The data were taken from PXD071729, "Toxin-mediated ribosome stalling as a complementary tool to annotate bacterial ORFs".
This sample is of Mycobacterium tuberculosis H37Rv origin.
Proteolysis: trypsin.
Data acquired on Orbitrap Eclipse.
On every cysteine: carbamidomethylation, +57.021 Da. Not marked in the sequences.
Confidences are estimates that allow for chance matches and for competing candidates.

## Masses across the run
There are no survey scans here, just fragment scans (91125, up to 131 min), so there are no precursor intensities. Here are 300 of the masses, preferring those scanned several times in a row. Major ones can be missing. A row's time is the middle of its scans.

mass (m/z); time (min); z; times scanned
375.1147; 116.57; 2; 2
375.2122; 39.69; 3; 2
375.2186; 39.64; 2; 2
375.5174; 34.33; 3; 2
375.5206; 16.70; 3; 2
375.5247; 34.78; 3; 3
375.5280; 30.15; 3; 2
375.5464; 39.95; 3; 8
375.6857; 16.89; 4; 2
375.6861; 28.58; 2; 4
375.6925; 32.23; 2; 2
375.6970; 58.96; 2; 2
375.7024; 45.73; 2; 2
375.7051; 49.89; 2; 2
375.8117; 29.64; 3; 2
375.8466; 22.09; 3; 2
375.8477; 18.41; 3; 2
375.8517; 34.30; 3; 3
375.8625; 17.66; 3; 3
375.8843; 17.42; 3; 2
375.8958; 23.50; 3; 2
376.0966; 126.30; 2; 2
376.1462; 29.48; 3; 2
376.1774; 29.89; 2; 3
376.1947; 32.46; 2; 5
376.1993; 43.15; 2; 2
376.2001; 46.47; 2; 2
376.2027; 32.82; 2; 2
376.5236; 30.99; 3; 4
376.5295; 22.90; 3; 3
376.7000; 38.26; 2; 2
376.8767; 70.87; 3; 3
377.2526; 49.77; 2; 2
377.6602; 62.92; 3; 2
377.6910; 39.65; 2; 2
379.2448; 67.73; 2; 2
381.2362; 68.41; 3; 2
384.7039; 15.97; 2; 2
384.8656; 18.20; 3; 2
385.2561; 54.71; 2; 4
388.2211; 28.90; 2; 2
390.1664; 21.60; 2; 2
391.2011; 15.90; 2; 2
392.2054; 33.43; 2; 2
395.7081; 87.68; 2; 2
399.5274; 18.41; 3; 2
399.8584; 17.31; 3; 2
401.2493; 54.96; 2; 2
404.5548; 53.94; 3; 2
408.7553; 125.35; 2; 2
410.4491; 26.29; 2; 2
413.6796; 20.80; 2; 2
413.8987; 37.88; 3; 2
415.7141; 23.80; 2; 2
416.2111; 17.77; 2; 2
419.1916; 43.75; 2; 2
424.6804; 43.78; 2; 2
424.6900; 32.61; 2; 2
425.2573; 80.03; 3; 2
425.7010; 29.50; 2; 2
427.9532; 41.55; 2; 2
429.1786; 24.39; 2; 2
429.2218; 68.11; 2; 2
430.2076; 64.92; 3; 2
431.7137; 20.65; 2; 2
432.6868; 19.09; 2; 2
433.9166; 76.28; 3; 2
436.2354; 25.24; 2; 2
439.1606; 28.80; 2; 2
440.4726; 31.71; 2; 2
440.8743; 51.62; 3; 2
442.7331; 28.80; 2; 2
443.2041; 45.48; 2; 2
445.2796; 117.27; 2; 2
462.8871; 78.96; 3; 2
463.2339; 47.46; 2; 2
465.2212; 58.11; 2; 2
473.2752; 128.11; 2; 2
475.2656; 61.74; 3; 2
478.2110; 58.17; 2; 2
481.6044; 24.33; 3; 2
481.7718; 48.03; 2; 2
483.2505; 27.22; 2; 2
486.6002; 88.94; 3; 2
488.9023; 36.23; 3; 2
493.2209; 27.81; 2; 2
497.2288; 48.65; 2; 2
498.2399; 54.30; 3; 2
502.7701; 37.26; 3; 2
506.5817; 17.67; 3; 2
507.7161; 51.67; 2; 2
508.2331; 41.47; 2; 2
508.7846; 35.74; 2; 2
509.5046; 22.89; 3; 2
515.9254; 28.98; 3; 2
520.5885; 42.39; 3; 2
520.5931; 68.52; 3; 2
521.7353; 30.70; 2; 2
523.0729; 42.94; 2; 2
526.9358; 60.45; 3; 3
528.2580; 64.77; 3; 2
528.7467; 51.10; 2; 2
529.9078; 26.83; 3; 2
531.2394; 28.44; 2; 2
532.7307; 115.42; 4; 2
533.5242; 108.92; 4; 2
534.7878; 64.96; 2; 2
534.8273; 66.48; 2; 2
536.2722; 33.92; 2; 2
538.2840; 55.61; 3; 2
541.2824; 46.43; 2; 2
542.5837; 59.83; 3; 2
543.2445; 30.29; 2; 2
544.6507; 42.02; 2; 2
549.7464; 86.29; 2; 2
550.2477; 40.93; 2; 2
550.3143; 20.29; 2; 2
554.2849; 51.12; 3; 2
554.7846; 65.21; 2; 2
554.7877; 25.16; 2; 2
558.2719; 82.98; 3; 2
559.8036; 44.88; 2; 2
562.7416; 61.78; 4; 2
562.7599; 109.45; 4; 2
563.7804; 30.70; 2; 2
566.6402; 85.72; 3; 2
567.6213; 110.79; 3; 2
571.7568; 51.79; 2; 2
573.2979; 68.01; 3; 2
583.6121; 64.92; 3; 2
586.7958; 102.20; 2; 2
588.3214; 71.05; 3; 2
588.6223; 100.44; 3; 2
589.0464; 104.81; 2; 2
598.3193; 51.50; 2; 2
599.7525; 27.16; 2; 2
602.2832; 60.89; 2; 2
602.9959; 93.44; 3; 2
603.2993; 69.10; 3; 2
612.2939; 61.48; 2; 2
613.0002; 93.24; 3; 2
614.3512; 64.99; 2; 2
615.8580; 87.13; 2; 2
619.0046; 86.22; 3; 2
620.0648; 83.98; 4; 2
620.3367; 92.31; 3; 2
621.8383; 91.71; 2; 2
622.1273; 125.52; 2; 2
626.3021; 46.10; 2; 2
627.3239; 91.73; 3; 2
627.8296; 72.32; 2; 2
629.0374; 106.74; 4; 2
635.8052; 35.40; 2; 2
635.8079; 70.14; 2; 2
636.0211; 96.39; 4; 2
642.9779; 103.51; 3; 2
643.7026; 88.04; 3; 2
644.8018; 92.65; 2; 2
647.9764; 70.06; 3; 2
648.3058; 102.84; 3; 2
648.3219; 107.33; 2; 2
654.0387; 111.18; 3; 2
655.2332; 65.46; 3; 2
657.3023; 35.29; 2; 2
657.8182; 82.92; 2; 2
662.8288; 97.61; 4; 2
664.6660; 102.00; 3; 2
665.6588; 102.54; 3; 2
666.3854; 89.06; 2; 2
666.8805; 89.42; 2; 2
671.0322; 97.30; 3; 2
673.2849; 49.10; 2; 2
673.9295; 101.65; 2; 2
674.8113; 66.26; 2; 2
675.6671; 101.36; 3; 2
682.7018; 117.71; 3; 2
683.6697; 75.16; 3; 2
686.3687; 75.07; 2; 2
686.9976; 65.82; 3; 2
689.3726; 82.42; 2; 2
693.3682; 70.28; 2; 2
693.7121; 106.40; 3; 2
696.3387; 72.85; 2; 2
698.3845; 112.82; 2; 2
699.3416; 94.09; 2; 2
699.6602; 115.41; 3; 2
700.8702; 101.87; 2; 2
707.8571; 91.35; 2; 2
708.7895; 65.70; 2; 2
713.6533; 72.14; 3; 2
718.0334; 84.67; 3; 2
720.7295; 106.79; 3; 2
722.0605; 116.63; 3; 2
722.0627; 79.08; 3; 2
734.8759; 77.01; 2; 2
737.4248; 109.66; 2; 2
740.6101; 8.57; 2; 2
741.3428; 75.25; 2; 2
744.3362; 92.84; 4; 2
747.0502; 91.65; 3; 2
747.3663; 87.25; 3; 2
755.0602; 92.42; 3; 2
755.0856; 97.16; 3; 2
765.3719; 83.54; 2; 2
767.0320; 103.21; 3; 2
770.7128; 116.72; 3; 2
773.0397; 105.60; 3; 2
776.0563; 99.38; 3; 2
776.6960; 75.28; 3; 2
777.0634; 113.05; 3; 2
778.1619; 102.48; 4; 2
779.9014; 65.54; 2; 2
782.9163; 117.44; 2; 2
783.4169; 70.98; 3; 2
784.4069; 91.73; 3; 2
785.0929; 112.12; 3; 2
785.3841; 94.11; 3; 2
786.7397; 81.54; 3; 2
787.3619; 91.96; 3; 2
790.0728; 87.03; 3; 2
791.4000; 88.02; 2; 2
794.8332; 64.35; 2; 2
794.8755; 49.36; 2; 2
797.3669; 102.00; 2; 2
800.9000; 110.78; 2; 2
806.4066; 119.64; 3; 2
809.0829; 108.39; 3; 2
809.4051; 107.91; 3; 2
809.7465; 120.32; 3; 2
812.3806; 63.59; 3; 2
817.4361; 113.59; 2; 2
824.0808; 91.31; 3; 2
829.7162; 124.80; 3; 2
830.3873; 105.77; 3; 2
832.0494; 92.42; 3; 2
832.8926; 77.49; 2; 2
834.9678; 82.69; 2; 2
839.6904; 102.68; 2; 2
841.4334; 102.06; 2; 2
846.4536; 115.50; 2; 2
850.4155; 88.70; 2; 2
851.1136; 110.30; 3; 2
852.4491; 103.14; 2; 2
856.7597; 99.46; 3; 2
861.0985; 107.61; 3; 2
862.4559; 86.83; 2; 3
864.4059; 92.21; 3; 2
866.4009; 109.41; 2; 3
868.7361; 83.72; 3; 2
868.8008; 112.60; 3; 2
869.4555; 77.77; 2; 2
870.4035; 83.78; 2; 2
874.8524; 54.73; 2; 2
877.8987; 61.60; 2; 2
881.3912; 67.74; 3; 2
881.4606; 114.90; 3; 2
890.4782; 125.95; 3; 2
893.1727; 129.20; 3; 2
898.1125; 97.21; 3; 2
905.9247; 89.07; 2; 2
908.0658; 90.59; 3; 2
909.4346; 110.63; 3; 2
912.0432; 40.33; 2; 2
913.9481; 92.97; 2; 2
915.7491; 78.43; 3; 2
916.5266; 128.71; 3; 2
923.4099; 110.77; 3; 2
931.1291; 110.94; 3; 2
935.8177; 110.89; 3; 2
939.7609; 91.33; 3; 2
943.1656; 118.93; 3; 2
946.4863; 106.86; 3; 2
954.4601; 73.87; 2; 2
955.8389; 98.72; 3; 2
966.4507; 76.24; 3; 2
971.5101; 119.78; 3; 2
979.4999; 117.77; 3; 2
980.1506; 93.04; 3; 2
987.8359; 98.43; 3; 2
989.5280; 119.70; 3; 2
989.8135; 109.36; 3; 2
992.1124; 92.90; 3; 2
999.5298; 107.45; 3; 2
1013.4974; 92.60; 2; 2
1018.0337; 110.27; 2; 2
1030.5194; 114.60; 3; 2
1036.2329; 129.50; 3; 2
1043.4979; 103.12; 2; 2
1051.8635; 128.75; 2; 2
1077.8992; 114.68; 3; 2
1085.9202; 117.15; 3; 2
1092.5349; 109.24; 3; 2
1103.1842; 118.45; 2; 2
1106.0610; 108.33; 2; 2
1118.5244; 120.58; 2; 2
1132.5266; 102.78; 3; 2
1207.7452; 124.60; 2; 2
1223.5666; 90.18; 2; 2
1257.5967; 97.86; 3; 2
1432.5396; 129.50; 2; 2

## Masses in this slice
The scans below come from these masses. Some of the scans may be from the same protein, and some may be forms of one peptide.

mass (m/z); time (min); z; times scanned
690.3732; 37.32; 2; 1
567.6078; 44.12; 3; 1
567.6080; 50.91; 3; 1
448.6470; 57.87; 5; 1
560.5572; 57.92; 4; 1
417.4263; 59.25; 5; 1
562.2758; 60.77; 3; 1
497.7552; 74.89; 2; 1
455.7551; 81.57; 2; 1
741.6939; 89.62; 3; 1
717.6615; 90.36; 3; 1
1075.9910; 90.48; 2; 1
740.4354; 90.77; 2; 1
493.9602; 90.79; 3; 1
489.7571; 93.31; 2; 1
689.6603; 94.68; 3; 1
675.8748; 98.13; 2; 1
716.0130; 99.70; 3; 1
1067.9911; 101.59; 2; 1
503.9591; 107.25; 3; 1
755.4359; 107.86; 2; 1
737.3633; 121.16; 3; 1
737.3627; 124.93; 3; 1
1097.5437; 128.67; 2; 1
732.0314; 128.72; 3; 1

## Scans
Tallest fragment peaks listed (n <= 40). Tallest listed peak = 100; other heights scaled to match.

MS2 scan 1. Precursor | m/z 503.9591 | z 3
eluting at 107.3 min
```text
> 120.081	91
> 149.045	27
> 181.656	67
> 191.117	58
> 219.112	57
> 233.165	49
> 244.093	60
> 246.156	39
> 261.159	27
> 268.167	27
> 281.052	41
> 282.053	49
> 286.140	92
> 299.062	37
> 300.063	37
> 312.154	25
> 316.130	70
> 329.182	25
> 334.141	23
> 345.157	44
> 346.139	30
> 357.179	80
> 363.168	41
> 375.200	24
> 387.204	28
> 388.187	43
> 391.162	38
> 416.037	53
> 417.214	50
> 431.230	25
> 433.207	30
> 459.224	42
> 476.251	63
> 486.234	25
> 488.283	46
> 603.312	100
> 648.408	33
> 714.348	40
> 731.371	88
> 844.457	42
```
Matched peaks: y2+ +AR = 246.156 | y3+ +E = 375.200 | y4+ +L = 488.283 | y5+ +D = 603.312 | y6+ +Q = 731.371 | y7+ +L = 844.457 | y6-NH3+ = 714.348 | b3-H2O+ = 268.167 | b7-H2O+ = 648.408 | internal LQD = 357.179
Sequence: LATLGPLLQDLEAR (strong, 90%)
From: Putative ligase Rv1013 (pks16, O05598)

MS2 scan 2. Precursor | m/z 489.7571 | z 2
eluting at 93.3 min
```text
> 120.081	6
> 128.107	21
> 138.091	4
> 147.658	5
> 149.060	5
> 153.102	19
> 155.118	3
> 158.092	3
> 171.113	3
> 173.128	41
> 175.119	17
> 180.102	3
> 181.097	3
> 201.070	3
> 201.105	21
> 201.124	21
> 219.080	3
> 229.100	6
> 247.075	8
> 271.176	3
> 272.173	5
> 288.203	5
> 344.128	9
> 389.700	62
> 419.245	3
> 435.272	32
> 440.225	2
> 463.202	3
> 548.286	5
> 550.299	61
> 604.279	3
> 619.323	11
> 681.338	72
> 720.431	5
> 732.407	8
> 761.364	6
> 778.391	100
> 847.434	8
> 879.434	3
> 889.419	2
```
Matched peaks: y1+ +R = 175.119 | y2+ +L = 288.203 | y3+ +F = 435.272 | y4+ +D = 550.299 | y5+ +M = 681.338 | y6+ +P = 778.391 | y6++ = 389.700 | y7+ +T = 879.434 | y7++ = 440.225 | b2+ +VT = 201.124 | y1-NH3+ = 158.092 | y2-NH3+ = 271.176 | y6-NH3+ = 761.364 | a2+ = 173.128 | internal PM-CO = 201.105 | internal PM = 229.100 | internal PMD = 344.128 | internal PMDFL = 604.279 | imm. F = 120.081
Sequence: VTPMDFLR (very strong, 99%)
From: Putative ligase Rv1013 (pks16, O05598)
Looks chimeric with: MDLAEMLR (2+, m/z 489.74): b2+ = 247.075 | y3+ = 419.245 | y4+ = 548.286 | y5+ = 619.323 | y6+ = 732.407 | y7+ = 847.434

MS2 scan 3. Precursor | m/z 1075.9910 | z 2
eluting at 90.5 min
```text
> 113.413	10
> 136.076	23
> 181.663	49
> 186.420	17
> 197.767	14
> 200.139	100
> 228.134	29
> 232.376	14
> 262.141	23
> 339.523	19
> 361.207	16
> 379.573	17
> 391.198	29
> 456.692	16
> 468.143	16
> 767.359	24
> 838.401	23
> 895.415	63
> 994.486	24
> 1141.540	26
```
Matched peaks: y2+ +DK = 262.141 | y3+ +V = 361.207 | y6+ +QYD = 767.359 | y7+ +A = 838.401 | y8+ +G = 895.415 | y9+ +V = 994.486 | y10+ +F = 1141.540 | b2+ +NI = 228.134 | b3+ +Y = 391.198 | a2+ = 200.139 | imm. Y = 136.076
Sequence: NIYSNAEAM(+15.99)FVGAQYDVDK (very strong, 99%)
From: Putative ligase Rv1013 (pks16, O05598)

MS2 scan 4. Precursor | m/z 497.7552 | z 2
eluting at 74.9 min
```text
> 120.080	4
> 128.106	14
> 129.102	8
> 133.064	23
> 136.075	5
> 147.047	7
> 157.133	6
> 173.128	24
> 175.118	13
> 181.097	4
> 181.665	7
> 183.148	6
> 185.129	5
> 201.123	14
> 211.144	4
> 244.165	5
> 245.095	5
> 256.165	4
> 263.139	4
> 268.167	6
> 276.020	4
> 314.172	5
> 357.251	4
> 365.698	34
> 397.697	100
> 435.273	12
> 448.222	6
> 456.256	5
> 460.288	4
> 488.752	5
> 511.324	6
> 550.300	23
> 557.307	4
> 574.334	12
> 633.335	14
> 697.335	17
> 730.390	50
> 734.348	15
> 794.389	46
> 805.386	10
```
Relative to scan 2, this peptide measures about 16.00 Da heavier. The peaks in common include that scan's b2+, y1+, y3+ and y4+. Moved by the same mass, divided by the ion's charge: scan 2's y5+ to 697.335, y6+ to 794.389, y6++ to 397.697, y7++ to 448.222.
Matched peaks: y1+ +R = 175.118 | y3+ +FL = 435.273 | y4+ +D = 550.300 | y5+ +M(+15.99) = 697.335 | y6+ +P = 794.389 | y6++ = 397.697 | y7++ +T = 448.222 | b2+ +VT = 201.123 | y5-CH4SO+ = 633.335 | y6-CH4SO+ = 730.390 | y6-CH4SO++ = 365.698 | a2+ = 173.128 | prec-H2O++ = 488.752 | internal PM(+15.99) = 245.095 | imm. F = 120.080
Sequence: VTPM(+15.99)DFLR (very strong, 99%)
From: Putative ligase Rv1013 (pks16, O05598)
Looks chimeric with: ARLDYDALNATLR (3+, m/z 497.94): b4+ = 456.256 | y4+ = 460.288 | y5+ = 574.334 | b6+ = 734.348 | b7+ = 805.386

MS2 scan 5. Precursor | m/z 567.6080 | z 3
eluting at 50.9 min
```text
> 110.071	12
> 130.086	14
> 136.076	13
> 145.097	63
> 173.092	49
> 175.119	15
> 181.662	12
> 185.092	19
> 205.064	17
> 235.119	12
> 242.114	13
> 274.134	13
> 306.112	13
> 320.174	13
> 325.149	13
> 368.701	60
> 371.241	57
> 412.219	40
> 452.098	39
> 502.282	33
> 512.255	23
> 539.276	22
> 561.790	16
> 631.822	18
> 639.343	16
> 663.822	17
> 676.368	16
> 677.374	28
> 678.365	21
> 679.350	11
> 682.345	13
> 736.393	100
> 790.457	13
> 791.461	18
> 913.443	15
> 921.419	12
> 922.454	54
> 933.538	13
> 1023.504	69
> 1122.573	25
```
Matched peaks: y1+ +R = 175.119 | y3+ +PV = 371.241 | y4+ +M = 502.282 | y5+ +H = 639.343 | y5++ = 320.174 | y6+ +P = 736.393 | y6++ = 368.701 | y8+ +GE = 922.454 | y9+ +T = 1023.504 | y9++ = 512.255 | y10+ +V = 1122.573 | y10++ = 561.790 | y12++ +GM(+15.99) = 663.822 | b2+ +TA = 173.092 | y12-CH4SO++ = 631.822 | a2+ = 145.097 | internal GM(+15.99) = 205.064 | internal PH = 235.119 | internal TGM(+15.99) = 306.112 | imm. H = 110.071
Sequence: TATTGM(+15.99)VTGEPHMPVR (very strong, 99%)
From: Putative ligase Rv1013 (pks16, O05598)

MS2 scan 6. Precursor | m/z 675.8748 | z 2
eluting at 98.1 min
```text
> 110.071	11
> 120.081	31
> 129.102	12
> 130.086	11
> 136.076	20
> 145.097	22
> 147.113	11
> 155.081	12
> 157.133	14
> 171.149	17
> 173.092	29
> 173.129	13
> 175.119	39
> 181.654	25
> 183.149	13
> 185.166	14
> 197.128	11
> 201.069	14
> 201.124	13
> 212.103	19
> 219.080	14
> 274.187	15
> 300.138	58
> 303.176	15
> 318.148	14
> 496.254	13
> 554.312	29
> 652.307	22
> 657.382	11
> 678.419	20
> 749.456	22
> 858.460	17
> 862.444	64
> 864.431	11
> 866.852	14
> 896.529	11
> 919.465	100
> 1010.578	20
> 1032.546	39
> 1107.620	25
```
Matched peaks: y1+ +K = 147.113 | y6+ = 678.419 | y7+ +A = 749.456 | y8+ +F = 896.529 | y10+ +PN = 1107.620 | y10++ = 554.312 | b2+ +TA = 173.092 | y1-H2O+ = 129.102 | y1-NH3+ = 130.086 | y2-NH3+ = 201.124 | b2-H2O+ = 155.081 | a2+ = 145.097 | imm. F = 120.081 | imm. Y = 136.076
Sequence: TAAPNFAYALLAK (very strong, 99%)
From: Putative ligase Rv1013 (pks16, O05598)

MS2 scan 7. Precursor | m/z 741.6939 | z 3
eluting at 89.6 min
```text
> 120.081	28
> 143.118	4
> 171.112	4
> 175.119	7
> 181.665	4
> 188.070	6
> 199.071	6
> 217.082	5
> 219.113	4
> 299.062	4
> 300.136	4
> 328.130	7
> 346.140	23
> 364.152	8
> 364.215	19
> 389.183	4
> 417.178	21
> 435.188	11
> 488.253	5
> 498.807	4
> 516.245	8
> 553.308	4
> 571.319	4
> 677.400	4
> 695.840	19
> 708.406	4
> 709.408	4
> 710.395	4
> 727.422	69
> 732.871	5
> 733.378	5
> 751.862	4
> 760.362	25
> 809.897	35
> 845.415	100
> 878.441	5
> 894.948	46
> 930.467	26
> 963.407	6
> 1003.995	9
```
Matched peaks: y1+ +R = 175.119 | y6+ = 727.422 | y6++ = 364.215 | y12++ = 695.840 | y13++ +E = 760.362 | y14++ +V = 809.897 | y15++ +A = 845.415 | y16++ +V = 894.948 | y17++ +A = 930.467 | y18++ +F = 1003.995 | b2+ +ES = 217.082 | b3+ +F = 364.152 | b4+ +A = 435.188 | y6-H2O+ = 709.408 | y6-NH3+ = 710.395 | b2-H2O+ = 199.071 | b3-H2O+ = 346.140 | b4-H2O+ = 417.178 | b5-H2O+ = 516.245 | internal AV-CO = 143.118 | internal AV = 171.112 | internal FA = 219.113 | internal PAEVR = 553.308 | imm. F = 120.081
Sequence: ESFAVAVESNAFEDPAEVRR (strong, 90%)
From: Putative ligase Rv1013 (pks16, O05598)

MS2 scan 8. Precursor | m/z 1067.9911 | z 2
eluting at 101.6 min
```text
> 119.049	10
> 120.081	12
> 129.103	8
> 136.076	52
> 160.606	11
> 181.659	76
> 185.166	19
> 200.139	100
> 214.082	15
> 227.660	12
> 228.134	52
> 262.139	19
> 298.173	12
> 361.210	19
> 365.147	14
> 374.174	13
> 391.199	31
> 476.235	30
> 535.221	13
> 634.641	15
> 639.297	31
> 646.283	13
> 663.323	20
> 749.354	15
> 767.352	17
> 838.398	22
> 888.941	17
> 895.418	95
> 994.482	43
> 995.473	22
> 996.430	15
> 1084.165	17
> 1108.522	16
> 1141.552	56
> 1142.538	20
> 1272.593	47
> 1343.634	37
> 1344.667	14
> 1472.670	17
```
Relative to scan 3, the neutral mass is about 16.00 Da lighter. Shared peaks include scan 3's b3+, y2+, y3+, y6+, y7+, y8+, y9+ and y10+.
Matched peaks: y2+ +DK = 262.139 | y3+ +V = 361.210 | y4+ +D = 476.235 | y5+ +Y = 639.297 | y6+ +Q = 767.352 | y7+ +A = 838.398 | y8+ +G = 895.418 | y9+ +V = 994.482 | y10+ +F = 1141.552 | y11+ +M = 1272.593 | y12+ +A = 1343.634 | y13+ +E = 1472.670 | b2+ +NI = 228.134 | b3+ +Y = 391.199 | y1-H2O+ = 129.103 | y6-H2O+ = 749.354 | y12-H2O++ = 663.323 | b3-NH3+ = 374.174 | b6-NH3+ = 646.283 | a2+ = 200.139 | internal YSN = 365.147 | imm. F = 120.081 | imm. Y = 136.076
Sequence: NIYSNAEAMFVGAQYDVDK (very strong, 99%)
From: Putative ligase Rv1013 (pks16, O05598)

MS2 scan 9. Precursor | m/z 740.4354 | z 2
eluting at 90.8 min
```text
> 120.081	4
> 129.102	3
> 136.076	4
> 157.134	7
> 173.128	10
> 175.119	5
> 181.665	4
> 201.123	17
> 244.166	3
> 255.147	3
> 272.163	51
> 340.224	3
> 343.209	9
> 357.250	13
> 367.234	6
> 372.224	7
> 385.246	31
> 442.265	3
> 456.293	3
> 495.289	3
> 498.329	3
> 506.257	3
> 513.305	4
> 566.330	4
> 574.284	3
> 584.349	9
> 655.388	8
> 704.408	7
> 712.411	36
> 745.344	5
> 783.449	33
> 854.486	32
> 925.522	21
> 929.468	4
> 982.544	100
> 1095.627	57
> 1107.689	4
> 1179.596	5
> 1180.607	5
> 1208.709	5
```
Matched peaks: y1+ +R = 175.119 | y3+ +AP = 343.209 | y4+ +L = 456.293 | y5+ +Q = 584.349 | y6+ +A = 655.388 | y7+ +G = 712.411 | y8+ +A = 783.449 | y9+ +A = 854.486 | y10+ +A = 925.522 | y11+ +G = 982.544 | y12+ +I = 1095.627 | b2+ +SL = 201.123 | b3+ +A = 272.163 | b4+ +I = 385.246 | b5+ +I = 498.329 | b14+ = 1208.709 | y2-NH3+ = 255.147 | b4-H2O+ = 367.234 | a2+ = 173.128 | a3+ = 244.166 | a4+ = 357.250
Sequence: SLAIIGAAAGAQLAPR (very strong, 99%)
From: Probable transcriptional regulatory protein (Possibly ArsR-family) (Rv0576, O53773)

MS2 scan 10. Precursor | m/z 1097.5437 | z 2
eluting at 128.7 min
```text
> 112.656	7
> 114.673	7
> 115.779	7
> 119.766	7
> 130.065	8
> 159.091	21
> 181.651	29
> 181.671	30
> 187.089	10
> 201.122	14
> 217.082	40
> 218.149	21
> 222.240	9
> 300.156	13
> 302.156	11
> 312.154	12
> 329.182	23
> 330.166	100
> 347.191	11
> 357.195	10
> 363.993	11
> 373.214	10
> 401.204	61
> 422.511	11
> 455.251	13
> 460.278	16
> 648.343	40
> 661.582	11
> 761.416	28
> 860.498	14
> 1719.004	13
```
Matched peaks: y2+ +AK = 218.149 | y3+ +E = 347.191 | y4+ +I = 460.278 | y6+ +GM = 648.343 | y7+ +I = 761.416 | y8+ +V = 860.498 | b2+ +TD = 217.082 | b3+ +L = 330.166 | b4+ +A = 401.204 | y2-NH3+ = 201.122 | y3-H2O+ = 329.182 | b3-H2O+ = 312.154 | internal DLA = 300.156 | internal IGM = 302.156 | internal AVW = 357.195 | imm. W = 159.091
Sequence: TDLAVWAEDTMTVIGMIEAK (strong, 90%)
From: Putative ligase Rv1013 (pks16, O05598)

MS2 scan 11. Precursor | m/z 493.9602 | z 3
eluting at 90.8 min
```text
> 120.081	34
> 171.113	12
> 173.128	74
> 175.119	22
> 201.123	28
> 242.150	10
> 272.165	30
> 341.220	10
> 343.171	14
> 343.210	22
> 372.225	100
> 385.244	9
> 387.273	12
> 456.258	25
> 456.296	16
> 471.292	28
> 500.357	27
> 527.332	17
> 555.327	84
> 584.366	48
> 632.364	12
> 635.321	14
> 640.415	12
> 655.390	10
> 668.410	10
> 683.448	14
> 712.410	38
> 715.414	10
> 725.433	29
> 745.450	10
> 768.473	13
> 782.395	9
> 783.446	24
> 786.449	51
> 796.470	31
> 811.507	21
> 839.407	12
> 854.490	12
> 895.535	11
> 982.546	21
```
Same neutral mass as scan 9, in a different charge state and at about the same time. The peaks in common include scan 9's y1+, y3+, y4+, y6+, y7+, y8+, y9+ and y11+.
Matched peaks: y1+ +R = 175.119 | y3+ +AP = 343.210 | y4+ +L = 456.296 | y6+ +AQ = 655.390 | y7+ +G = 712.410 | y8+ +A = 783.446 | y9+ +A = 854.490 | y11+ +GA = 982.546 | b2+ +SL = 201.123 | b3+ +A = 272.165 | b4+ +I = 385.244 | b9+ = 768.473 | a2+ = 173.128 | internal IGA = 242.150
Sequence: SLAIIGAAAGAQLAPR (very strong, 98%)
From: Probable transcriptional regulatory protein (Possibly ArsR-family) (Rv0576, O53773)
Looks chimeric with: RADLVIGAVLVPGAK (3+, m/z 493.64): b3+ = 343.171 | y4+ = 372.225 | b4+ = 456.258 | y5+ = 471.292 | b5+ = 555.327 | b6+ = 668.410 | y7+ = 683.448 | b7+ = 725.433 | b8+ = 796.470 | y9+ = 811.507 | b9+ = 895.535

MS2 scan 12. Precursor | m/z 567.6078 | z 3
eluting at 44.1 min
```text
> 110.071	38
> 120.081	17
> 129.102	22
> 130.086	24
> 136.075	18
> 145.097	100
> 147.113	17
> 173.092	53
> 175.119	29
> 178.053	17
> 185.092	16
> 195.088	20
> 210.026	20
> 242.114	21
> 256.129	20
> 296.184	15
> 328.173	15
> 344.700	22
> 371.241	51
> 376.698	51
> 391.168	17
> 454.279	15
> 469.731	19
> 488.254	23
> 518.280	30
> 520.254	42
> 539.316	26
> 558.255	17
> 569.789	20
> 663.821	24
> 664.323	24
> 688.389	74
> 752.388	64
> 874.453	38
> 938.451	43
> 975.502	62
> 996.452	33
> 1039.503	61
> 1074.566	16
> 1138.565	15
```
Same precursor as scan 5, but 7 min earlier. A modification may sit on another residue here, which would move the fragments between the two sites. Recurring here: scan 5's b2+, y1+, y3+ and y12++.
Matched peaks: y1+ +R = 175.119 | y3+ +PV = 371.241 | y4+ +M(+15.99) = 518.280 | y5++ +H = 328.173 | y6+ +P = 752.388 | y6++ = 376.698 | y8+ +GE = 938.451 | y8++ = 469.731 | y9+ +T = 1039.503 | y9++ = 520.254 | y10+ +V = 1138.565 | y10++ = 569.789 | y12++ +GM = 663.821 | b2+ +TA = 173.092 | y4-CH4SO+ = 454.279 | y6-CH4SO+ = 688.389 | y6-CH4SO++ = 344.700 | y8-CH4SO+ = 874.453 | y9-CH4SO+ = 975.502 | y9-CH4SO++ = 488.254 | y10-CH4SO+ = 1074.566 | b3-H2O+ = 256.129 | a2+ = 145.097 | internal TTGM = 391.168 | imm. H = 110.071 | y12++ isotope = 664.323
Sequence: TATTGMVTGEPHM(+15.99)PVR (very strong, 99%)
From: Putative ligase Rv1013 (pks16, O05598)

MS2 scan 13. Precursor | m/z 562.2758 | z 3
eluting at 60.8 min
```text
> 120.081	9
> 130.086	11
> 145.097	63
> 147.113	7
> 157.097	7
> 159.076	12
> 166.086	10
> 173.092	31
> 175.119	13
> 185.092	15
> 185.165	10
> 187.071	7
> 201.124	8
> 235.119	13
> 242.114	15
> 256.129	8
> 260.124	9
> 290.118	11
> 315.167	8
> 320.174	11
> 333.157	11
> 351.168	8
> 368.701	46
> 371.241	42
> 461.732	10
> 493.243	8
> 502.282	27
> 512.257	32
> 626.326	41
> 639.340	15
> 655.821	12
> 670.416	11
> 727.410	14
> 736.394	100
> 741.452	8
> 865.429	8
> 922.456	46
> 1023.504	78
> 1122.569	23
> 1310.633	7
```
Compared with scan 12, the neutral mass is about 16.00 Da lighter. Recurring here: that scan's b2+, y1+ and y3+. Shifted by that mass, divided by the ion's charge: scan 12's y4+ to 502.282, y5++ to 320.174, y6+ to 736.394, y6++ to 368.701, y8+ to 922.456.
Matched peaks: y1+ +R = 175.119 | y3+ +PV = 371.241 | y4+ +M = 502.282 | y5+ +H = 639.340 | y5++ = 320.174 | y6+ +P = 736.394 | y6++ = 368.701 | y7+ +E = 865.429 | y8+ +G = 922.456 | y8++ = 461.732 | y9+ +T = 1023.504 | y9++ = 512.257 | y10+ +V = 1122.569 | y12+ +GM = 1310.633 | y12++ = 655.821 | b2+ +TA = 173.092 | b3-H2O+ = 256.129 | a2+ = 145.097 | internal TG = 159.076 | internal GE = 187.071 | internal VT = 201.124 | internal PH = 235.119 | internal TTG-H2O = 242.114 | internal TTG = 260.124 | internal TGM = 290.118
Sequence: TATTGMVTGEPHMPVR (very strong, 99%)
From: Putative ligase Rv1013 (pks16, O05598)

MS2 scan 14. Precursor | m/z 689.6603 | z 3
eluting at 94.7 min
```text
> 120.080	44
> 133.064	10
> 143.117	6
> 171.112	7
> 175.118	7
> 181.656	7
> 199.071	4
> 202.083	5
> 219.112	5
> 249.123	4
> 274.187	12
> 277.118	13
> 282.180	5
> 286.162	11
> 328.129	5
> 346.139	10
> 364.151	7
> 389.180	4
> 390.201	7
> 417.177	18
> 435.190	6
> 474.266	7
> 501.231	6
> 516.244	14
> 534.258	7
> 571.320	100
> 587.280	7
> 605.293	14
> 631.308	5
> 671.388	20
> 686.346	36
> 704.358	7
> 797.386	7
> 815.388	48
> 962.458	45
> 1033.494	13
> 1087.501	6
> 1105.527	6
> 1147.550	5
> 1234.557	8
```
Compared with scan 7, this peptide measures about 156.10 Da lighter. Shared peaks include that scan's b3+, b4+ and y1+. Moved by the same mass, divided by the ion's charge: scan 7's y6+ to 571.320 (y5+ here), y6++ to 286.162 (y5++ here).
Matched peaks: y1+ +R = 175.118 | y2+ +V = 274.187 | y4+ +AE = 474.266 | y5+ +P = 571.320 | y5++ = 286.162 | y6+ +D = 686.346 | y7+ +E = 815.388 | y8+ +F = 962.458 | y9+ +A = 1033.494 | y10+ +N = 1147.550 | y11+ +S = 1234.557 | b3+ +ESF = 364.151 | b4+ +A = 435.190 | b5+ +V = 534.258 | b6+ +A = 605.293 | b7+ +V = 704.358 | b11+ = 1105.527 | y7-H2O+ = 797.386 | b2-H2O+ = 199.071 | b3-H2O+ = 346.139 | b4-H2O+ = 417.177 | b5-H2O+ = 516.244 | b6-H2O+ = 587.280 | b11-H2O+ = 1087.501 | internal AV-CO = 143.117 | internal AV = 171.112 | internal SN = 202.083 | internal FA = 219.112 | internal FE-CO = 249.123 | internal FE = 277.118 | imm. F = 120.080
Sequence: ESFAVAVESNAFEDPAEVR (very strong, 99%)
From: Putative ligase Rv1013 (pks16, O05598)

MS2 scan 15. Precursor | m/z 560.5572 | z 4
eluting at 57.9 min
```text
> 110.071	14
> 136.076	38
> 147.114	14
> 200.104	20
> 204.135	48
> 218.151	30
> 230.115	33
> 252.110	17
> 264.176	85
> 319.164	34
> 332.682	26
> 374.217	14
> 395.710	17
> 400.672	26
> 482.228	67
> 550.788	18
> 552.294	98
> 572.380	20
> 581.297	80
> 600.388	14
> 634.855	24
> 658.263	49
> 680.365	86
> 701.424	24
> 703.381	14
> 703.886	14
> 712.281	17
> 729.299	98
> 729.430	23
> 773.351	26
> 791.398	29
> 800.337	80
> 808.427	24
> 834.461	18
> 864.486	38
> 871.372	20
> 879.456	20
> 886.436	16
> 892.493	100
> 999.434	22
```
Matched peaks: y4++ = 264.176 | y11++ = 634.855 | y12++ +H = 703.381 | b5++ = 332.682 | b7+ +VA = 834.461 | b9++ +HE = 550.788 | imm. H = 110.071 | y12++ isotope = 703.886
Sequence: RIEHQVAHEVVAEVDVRPR (strong, 90%)
From: Putative ligase Rv1013 (pks16, O05598)
Looks chimeric with: HNFSDGAAAQVVYDGK (3+, m/z 560.27): y1+ = 147.114 | y2+ = 204.135 | b2+ = 252.110 | y3+ = 319.164 | y4+ = 482.228 | y5+ = 581.297 | b6+ = 658.263 | y6+ = 680.365 | b7+ = 729.299 | b8+ = 800.337 | y7+ = 808.427 | b9+ = 871.372 | b10+ = 999.434

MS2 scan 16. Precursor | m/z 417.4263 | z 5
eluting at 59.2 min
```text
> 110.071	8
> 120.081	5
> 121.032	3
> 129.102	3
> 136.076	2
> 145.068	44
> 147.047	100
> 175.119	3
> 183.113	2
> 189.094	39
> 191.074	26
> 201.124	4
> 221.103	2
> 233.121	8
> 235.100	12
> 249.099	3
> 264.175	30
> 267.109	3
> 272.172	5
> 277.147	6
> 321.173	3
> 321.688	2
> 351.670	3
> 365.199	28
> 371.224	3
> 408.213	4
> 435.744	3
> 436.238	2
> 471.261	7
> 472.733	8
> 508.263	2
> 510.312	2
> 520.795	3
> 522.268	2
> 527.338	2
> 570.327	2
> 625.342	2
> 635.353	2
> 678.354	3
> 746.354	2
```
Against scan 15, the neutral mass is about 156.10 Da lighter. Shared peaks include that scan's y4++. Moved by the same mass, divided by the ion's charge: that scan's b7+ to 678.354 (b6+ here), b9++ to 472.733 (b8++ here).
Matched peaks: y1+ +R = 175.119 | y2+ +P = 272.172 | y4+ +VR = 527.338 | y4++ = 264.175 | y5++ +D = 321.688 | y6++ +V = 371.224 | y7++ +E = 435.744 | y8++ +A = 471.261 | y9++ +V = 520.795 | y10++ +V = 570.327 | b6+ = 678.354 | b7++ +H = 408.213 | b8++ +E = 472.733 | b9++ +V = 522.268 | y4-NH3+ = 510.312 | y5-NH3+ = 625.342 | imm. H = 110.071
Sequence: IEHQVAHEVVAEVDVRPR (very strong, 99%)
From: Putative ligase Rv1013 (pks16, O05598)

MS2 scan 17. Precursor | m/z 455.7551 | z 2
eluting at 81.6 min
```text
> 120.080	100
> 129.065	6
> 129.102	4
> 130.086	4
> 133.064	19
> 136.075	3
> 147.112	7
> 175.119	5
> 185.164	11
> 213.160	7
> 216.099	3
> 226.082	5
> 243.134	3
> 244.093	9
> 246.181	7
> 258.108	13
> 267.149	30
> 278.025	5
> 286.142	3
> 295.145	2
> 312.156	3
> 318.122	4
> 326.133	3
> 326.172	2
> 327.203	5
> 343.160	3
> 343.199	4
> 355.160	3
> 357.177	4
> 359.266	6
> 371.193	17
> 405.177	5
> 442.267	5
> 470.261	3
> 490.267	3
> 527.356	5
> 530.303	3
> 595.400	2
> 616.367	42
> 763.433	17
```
Matched peaks: y1+ +K = 147.112 | y2+ +V = 246.181 | y3+ +L = 359.266 | y6+ +GAE = 616.367 | y7+ +F = 763.433 | b2+ +FF = 295.145 | y1-H2O+ = 129.102 | y1-NH3+ = 130.086 | a2+ = 267.149 | internal GA = 129.065 | internal LV-CO = 185.164 | internal LV = 213.160 | internal EL = 243.134 | internal GAE = 258.108 | internal GAEL = 371.193 | internal FGAE = 405.177 | imm. F = 120.080
Sequence: FFGAELVK (very strong, 98%)
From: Putative ligase Rv1013 (pks16, O05598)

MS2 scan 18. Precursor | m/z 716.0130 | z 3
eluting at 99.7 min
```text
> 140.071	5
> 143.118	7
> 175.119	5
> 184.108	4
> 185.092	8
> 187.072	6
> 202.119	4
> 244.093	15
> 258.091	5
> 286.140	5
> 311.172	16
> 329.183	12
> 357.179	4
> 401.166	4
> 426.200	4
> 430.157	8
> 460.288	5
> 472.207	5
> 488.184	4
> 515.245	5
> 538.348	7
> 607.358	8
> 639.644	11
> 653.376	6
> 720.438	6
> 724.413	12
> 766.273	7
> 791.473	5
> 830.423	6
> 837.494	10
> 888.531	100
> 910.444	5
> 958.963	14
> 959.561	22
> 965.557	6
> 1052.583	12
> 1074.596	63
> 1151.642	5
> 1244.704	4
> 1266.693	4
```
Matched peaks: y1+ +R = 175.119 | y4+ +HLL = 538.348 | y5+ +D = 653.376 | y6+ +A = 724.413 | y7+ +L = 837.494 | y8+ +Q = 965.557 | y9+ +S = 1052.583 | y10+ +V = 1151.642 | y11+ +D = 1266.693 | y14++ +TEY = 830.423 | y15++ +C = 910.444 | y16++ +P = 958.963 | y16+++ = 639.644 | a2+ = 202.119 | internal SQL-H2O = 311.172 | internal SQL = 329.183 | internal PCTE = 488.184 | internal PCTEYD = 766.273
Sequence: QTPCTEYDVSQLADHLLR (very strong, 99%)
From: Probable transcriptional regulatory protein (Possibly ArsR-family) (Rv0576, O53773)
Looks chimeric with: ADGIDAPALFLTAR (2+, m/z 715.89): b2+ = 187.072 | b3+ = 244.093 | b4+ = 357.179 | y4+ = 460.288 | b5+ = 472.207 | y5+ = 607.358 | y6+ = 720.438 | y8+ = 888.531 | y10+ = 1074.596 | y12+ = 1244.704

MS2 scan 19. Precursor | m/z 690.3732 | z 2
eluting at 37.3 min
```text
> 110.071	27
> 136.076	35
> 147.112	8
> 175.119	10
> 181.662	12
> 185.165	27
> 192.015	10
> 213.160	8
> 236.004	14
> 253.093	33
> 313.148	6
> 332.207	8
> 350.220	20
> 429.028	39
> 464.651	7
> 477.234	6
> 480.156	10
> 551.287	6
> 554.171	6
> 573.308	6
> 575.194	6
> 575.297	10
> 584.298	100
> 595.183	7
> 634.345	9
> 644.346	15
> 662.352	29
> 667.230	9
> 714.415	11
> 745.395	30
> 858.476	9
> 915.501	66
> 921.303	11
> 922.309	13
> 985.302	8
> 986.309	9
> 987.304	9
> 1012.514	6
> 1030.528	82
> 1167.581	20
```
Matched peaks: y1+ +R = 175.119 | y5+ = 573.308 | y6+ +A = 644.346 | y7+ +T = 745.395 | y8+ +L = 858.476 | y9+ +G = 915.501 | y10+ +D = 1030.528 | y11+ +H = 1167.581 | y11++ = 584.298 | b2+ +LV = 213.160 | b3+ +H = 350.220 | y10-H2O+ = 1012.514 | y11-H2O++ = 575.297 | b3-H2O+ = 332.207 | a2+ = 185.165 | internal HD = 253.093 | imm. H = 110.071
Sequence: LVHDGLTAQQAAR (very strong, 99%)
From: Probable transcriptional regulatory protein (Possibly ArsR-family) (Rv0576, O53773)

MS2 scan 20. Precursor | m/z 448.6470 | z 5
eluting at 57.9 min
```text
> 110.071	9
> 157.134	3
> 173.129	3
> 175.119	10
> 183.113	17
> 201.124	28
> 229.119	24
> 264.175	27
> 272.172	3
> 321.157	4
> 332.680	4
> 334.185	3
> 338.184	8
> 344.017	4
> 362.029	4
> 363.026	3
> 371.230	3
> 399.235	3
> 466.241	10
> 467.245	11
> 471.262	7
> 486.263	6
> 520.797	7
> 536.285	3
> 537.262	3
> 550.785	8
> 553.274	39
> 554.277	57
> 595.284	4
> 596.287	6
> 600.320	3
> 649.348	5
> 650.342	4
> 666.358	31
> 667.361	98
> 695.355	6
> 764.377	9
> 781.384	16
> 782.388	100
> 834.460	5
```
The same neutral mass as scan 15, in a different charge state and at about the same time. Shared peaks include that scan's b5++, b7+, b9++ and y4++.
Matched peaks: y1+ +R = 175.119 | y2+ +P = 272.172 | y4++ +VR = 264.175 | y8++ = 471.262 | y9++ +V = 520.797 | b3+ +RIE = 399.235 | b5++ +HQ = 332.680 | b7+ +VA = 834.460 | b8++ +H = 486.263 | b9++ +E = 550.785 | b10++ +V = 600.320 | imm. H = 110.071
Sequence: RIEHQVAHEVVAEVDVRPR (very strong, 99%)
From: Putative ligase Rv1013 (pks16, O05598)
Looks chimeric with: LDLSQYR (2+, m/z 447.74): b2+ = 229.119 | y2+ = 338.184 | y3+ = 466.241 | y4+ = 553.274 | y5+ = 666.358 | y6+ = 781.384

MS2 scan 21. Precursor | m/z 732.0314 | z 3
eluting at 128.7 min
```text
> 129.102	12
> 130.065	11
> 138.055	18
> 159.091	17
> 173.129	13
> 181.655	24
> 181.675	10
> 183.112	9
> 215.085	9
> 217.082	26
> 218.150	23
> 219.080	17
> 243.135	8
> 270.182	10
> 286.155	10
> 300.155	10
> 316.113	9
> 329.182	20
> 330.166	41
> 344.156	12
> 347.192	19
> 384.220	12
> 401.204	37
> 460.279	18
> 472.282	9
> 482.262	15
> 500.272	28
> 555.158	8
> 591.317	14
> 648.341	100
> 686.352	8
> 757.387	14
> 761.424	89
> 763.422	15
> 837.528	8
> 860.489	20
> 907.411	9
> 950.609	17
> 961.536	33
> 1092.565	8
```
Same neutral mass as scan 10, in a different charge state and at about the same time. Recurring here: scan 10's b3+, b4+, y2+, y3+, y4+, y6+, y7+ and y8+.
Matched peaks: y2+ +AK = 218.150 | y3+ +E = 347.192 | y4+ +I = 460.279 | y5+ +M = 591.317 | y6+ +G = 648.341 | y7+ +I = 761.424 | y8+ +V = 860.489 | y9+ +T = 961.536 | b2+ +TD = 217.082 | b3+ +L = 330.166 | b4+ +A = 401.204 | b5+ +V = 500.272 | b6+ +W = 686.352 | b7+ +A = 757.387 | y1-H2O+ = 129.102 | y3-H2O+ = 329.182 | b5-H2O+ = 482.262 | internal IE = 243.135 | internal VIG = 270.182 | internal VW = 286.155 | internal DLA = 300.155 | internal AED = 316.113 | imm. W = 159.091
Sequence: TDLAVWAEDTMTVIGMIEAK (very strong, 99%)
From: Putative ligase Rv1013 (pks16, O05598)

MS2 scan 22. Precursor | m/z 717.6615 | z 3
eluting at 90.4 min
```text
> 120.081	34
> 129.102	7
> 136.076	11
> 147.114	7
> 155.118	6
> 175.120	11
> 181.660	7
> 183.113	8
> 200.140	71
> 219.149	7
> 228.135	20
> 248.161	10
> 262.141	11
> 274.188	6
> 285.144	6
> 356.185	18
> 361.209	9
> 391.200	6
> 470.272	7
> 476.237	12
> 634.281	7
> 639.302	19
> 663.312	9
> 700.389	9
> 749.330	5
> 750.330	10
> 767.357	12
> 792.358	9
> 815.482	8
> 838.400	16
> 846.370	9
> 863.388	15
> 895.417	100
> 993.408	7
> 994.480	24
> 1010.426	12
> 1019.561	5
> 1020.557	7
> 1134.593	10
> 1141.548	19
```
The same neutral mass as scan 3, in a different charge state and at about the same time. The peaks in common include scan 3's b3+, y2+, y3+, y6+, y7+, y8+, y9+ and y10+.
Matched peaks: y1+ +K = 147.114 | y2+ +D = 262.141 | y3+ +V = 361.209 | y4+ +D = 476.237 | y5+ +Y = 639.302 | y6+ +Q = 767.357 | y7+ +A = 838.400 | y8+ +G = 895.417 | y9+ +V = 994.480 | y10+ +F = 1141.548 | b2+ +NI = 228.135 | b3+ +Y = 391.200 | b6+ +SNA = 663.312 | b7+ +E = 792.358 | b8+ +A = 863.388 | b9+ +M(+15.99) = 1010.426 | y1-H2O+ = 129.102 | y6-NH3+ = 750.330 | b8-NH3+ = 846.370 | b9-NH3+ = 993.408 | a2+ = 200.140 | imm. F = 120.081 | imm. Y = 136.076
Sequence: NIYSNAEAM(+15.99)FVGAQYDVDK (very strong, 99%)
From: Putative ligase Rv1013 (pks16, O05598)

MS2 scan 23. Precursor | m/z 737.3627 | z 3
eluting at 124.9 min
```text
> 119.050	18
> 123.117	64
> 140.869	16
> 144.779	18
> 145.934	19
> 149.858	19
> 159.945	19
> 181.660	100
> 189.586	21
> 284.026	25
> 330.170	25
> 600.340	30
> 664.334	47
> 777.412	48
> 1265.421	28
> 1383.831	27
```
Relative to scan 10, the neutral mass is about 15.99 Da heavier. Shared peaks include scan 10's b3+. Moved by the same mass: that scan's y6+ to 664.334, y7+ to 777.412.
Matched peaks: y6+ = 664.334 | y7+ +I = 777.412 | b3+ +TDL = 330.170
Sequence: TDLAVWAEDTMTVIGM(+15.99)IEAK (weak, 60%)
From: Putative ligase Rv1013 (pks16, O05598), if the peptide is right

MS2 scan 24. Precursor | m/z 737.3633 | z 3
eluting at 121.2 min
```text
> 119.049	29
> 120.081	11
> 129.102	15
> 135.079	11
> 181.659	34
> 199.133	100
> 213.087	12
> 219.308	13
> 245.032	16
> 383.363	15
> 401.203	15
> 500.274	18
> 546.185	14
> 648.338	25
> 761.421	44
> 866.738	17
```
Relative to scan 10, the neutral mass is about 16.00 Da heavier. The peaks in common include scan 10's b4+, y6+ and y7+.
Matched peaks: y6+ = 648.338 | y7+ +I = 761.421 | b4+ = 401.203 | b5+ +V = 500.274 | y1-H2O+ = 129.102
Sequence: TDLAVWAEDTM(+15.99)TVIGMIEAK (weak, 60%)
From: Putative ligase Rv1013 (pks16, O05598), if the peptide is right

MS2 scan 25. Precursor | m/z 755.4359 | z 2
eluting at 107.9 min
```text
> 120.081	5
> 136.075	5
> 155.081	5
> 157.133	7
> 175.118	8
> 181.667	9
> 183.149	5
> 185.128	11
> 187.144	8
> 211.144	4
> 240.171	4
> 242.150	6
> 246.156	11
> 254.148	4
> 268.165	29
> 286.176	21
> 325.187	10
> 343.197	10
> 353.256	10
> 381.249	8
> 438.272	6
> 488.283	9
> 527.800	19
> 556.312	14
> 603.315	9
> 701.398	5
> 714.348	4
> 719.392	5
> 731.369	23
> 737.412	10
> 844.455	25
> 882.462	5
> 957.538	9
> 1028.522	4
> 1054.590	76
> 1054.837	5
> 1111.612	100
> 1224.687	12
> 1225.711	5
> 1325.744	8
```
The same neutral mass as scan 1, at another charge. Recurring here: that scan's y2+, y4+, y5+, y6+ and y7+.
Matched peaks: y1+ +R = 175.118 | y2+ +A = 246.156 | y4+ +LE = 488.283 | y5+ +D = 603.315 | y6+ +Q = 731.369 | y7+ +L = 844.455 | y8+ +L = 957.538 | y9+ +P = 1054.590 | y9++ = 527.800 | y10+ +G = 1111.612 | y10++ = 556.312 | y11+ +L = 1224.687 | y12+ +T = 1325.744 | b2+ +LA = 185.128 | b3+ +T = 286.176 | y6-NH3+ = 714.348 | b3-H2O+ = 268.165 | b4-H2O+ = 381.249 | b5-H2O+ = 438.272 | a2+ = 157.133 | internal GP = 155.081 | internal PL-CO = 183.149 | internal PL = 211.144 | internal LQ = 242.150 | internal ATLG = 343.197
Sequence: LATLGPLLQDLEAR (very strong, 99%)
From: Putative ligase Rv1013 (pks16, O05598)

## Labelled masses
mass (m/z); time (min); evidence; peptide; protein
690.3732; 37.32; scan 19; LVHDGLTAQQAAR; Probable transcriptional regulatory protein (Possibly ArsR-family) (O53773)
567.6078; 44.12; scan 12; TATTGMVTGEPHM(+15.99)PVR; pks16
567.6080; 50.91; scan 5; TATTGM(+15.99)VTGEPHMPVR; pks16
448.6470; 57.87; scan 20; RIEHQVAHEVVAEVDVRPR; pks16
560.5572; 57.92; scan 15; RIEHQVAHEVVAEVDVRPR; pks16
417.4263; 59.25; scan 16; IEHQVAHEVVAEVDVRPR; pks16
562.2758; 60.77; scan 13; TATTGMVTGEPHMPVR; pks16
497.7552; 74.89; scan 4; VTPM(+15.99)DFLR; pks16
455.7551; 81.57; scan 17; FFGAELVK; pks16
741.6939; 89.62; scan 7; ESFAVAVESNAFEDPAEVRR; pks16
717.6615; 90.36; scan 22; NIYSNAEAM(+15.99)FVGAQYDVDK; pks16
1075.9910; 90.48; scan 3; NIYSNAEAM(+15.99)FVGAQYDVDK; pks16
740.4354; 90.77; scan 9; SLAIIGAAAGAQLAPR; Probable transcriptional regulatory protein (Possibly ArsR-family) (O53773)
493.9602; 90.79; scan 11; SLAIIGAAAGAQLAPR; Probable transcriptional regulatory protein (Possibly ArsR-family) (O53773)
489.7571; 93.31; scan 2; VTPMDFLR; pks16
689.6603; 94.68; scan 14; ESFAVAVESNAFEDPAEVR; pks16
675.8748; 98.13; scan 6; TAAPNFAYALLAK; pks16
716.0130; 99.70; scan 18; QTPCTEYDVSQLADHLLR; Probable transcriptional regulatory protein (Possibly ArsR-family) (O53773)
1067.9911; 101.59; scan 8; NIYSNAEAMFVGAQYDVDK; pks16
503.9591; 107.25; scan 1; LATLGPLLQDLEAR; pks16
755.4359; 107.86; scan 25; LATLGPLLQDLEAR; pks16
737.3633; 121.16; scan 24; TDLAVWAEDTM(+15.99)TVIGMIEAK (uncertain); pks16, if the peptide is right
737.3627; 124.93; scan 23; TDLAVWAEDTMTVIGM(+15.99)IEAK (uncertain); pks16, if the peptide is right
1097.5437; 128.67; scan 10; TDLAVWAEDTMTVIGMIEAK; pks16
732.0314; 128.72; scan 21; TDLAVWAEDTMTVIGMIEAK; pks16

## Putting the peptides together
- Scans 1, 2, 3, 4, 5, 6, 7, 8, 10, 12, 13, 14, 15, 16, 17, 20, 21, 22 and 25: 11 peptides of Putative ligase Rv1013 (pks16, O05598). These scans cover residues 14-29, 91-110, 176-194, 218-233, 250-262, 359-372 and 479-516 of its 544 residues. Scans 23 and 24 may belong here too.
- Scans 9, 11, 18 and 19: 3 peptides of Probable transcriptional regulatory protein (Possibly ArsR-family) (Rv0576, O53773). These scans cover residues 203-215 and 276-309 of its 434 residues.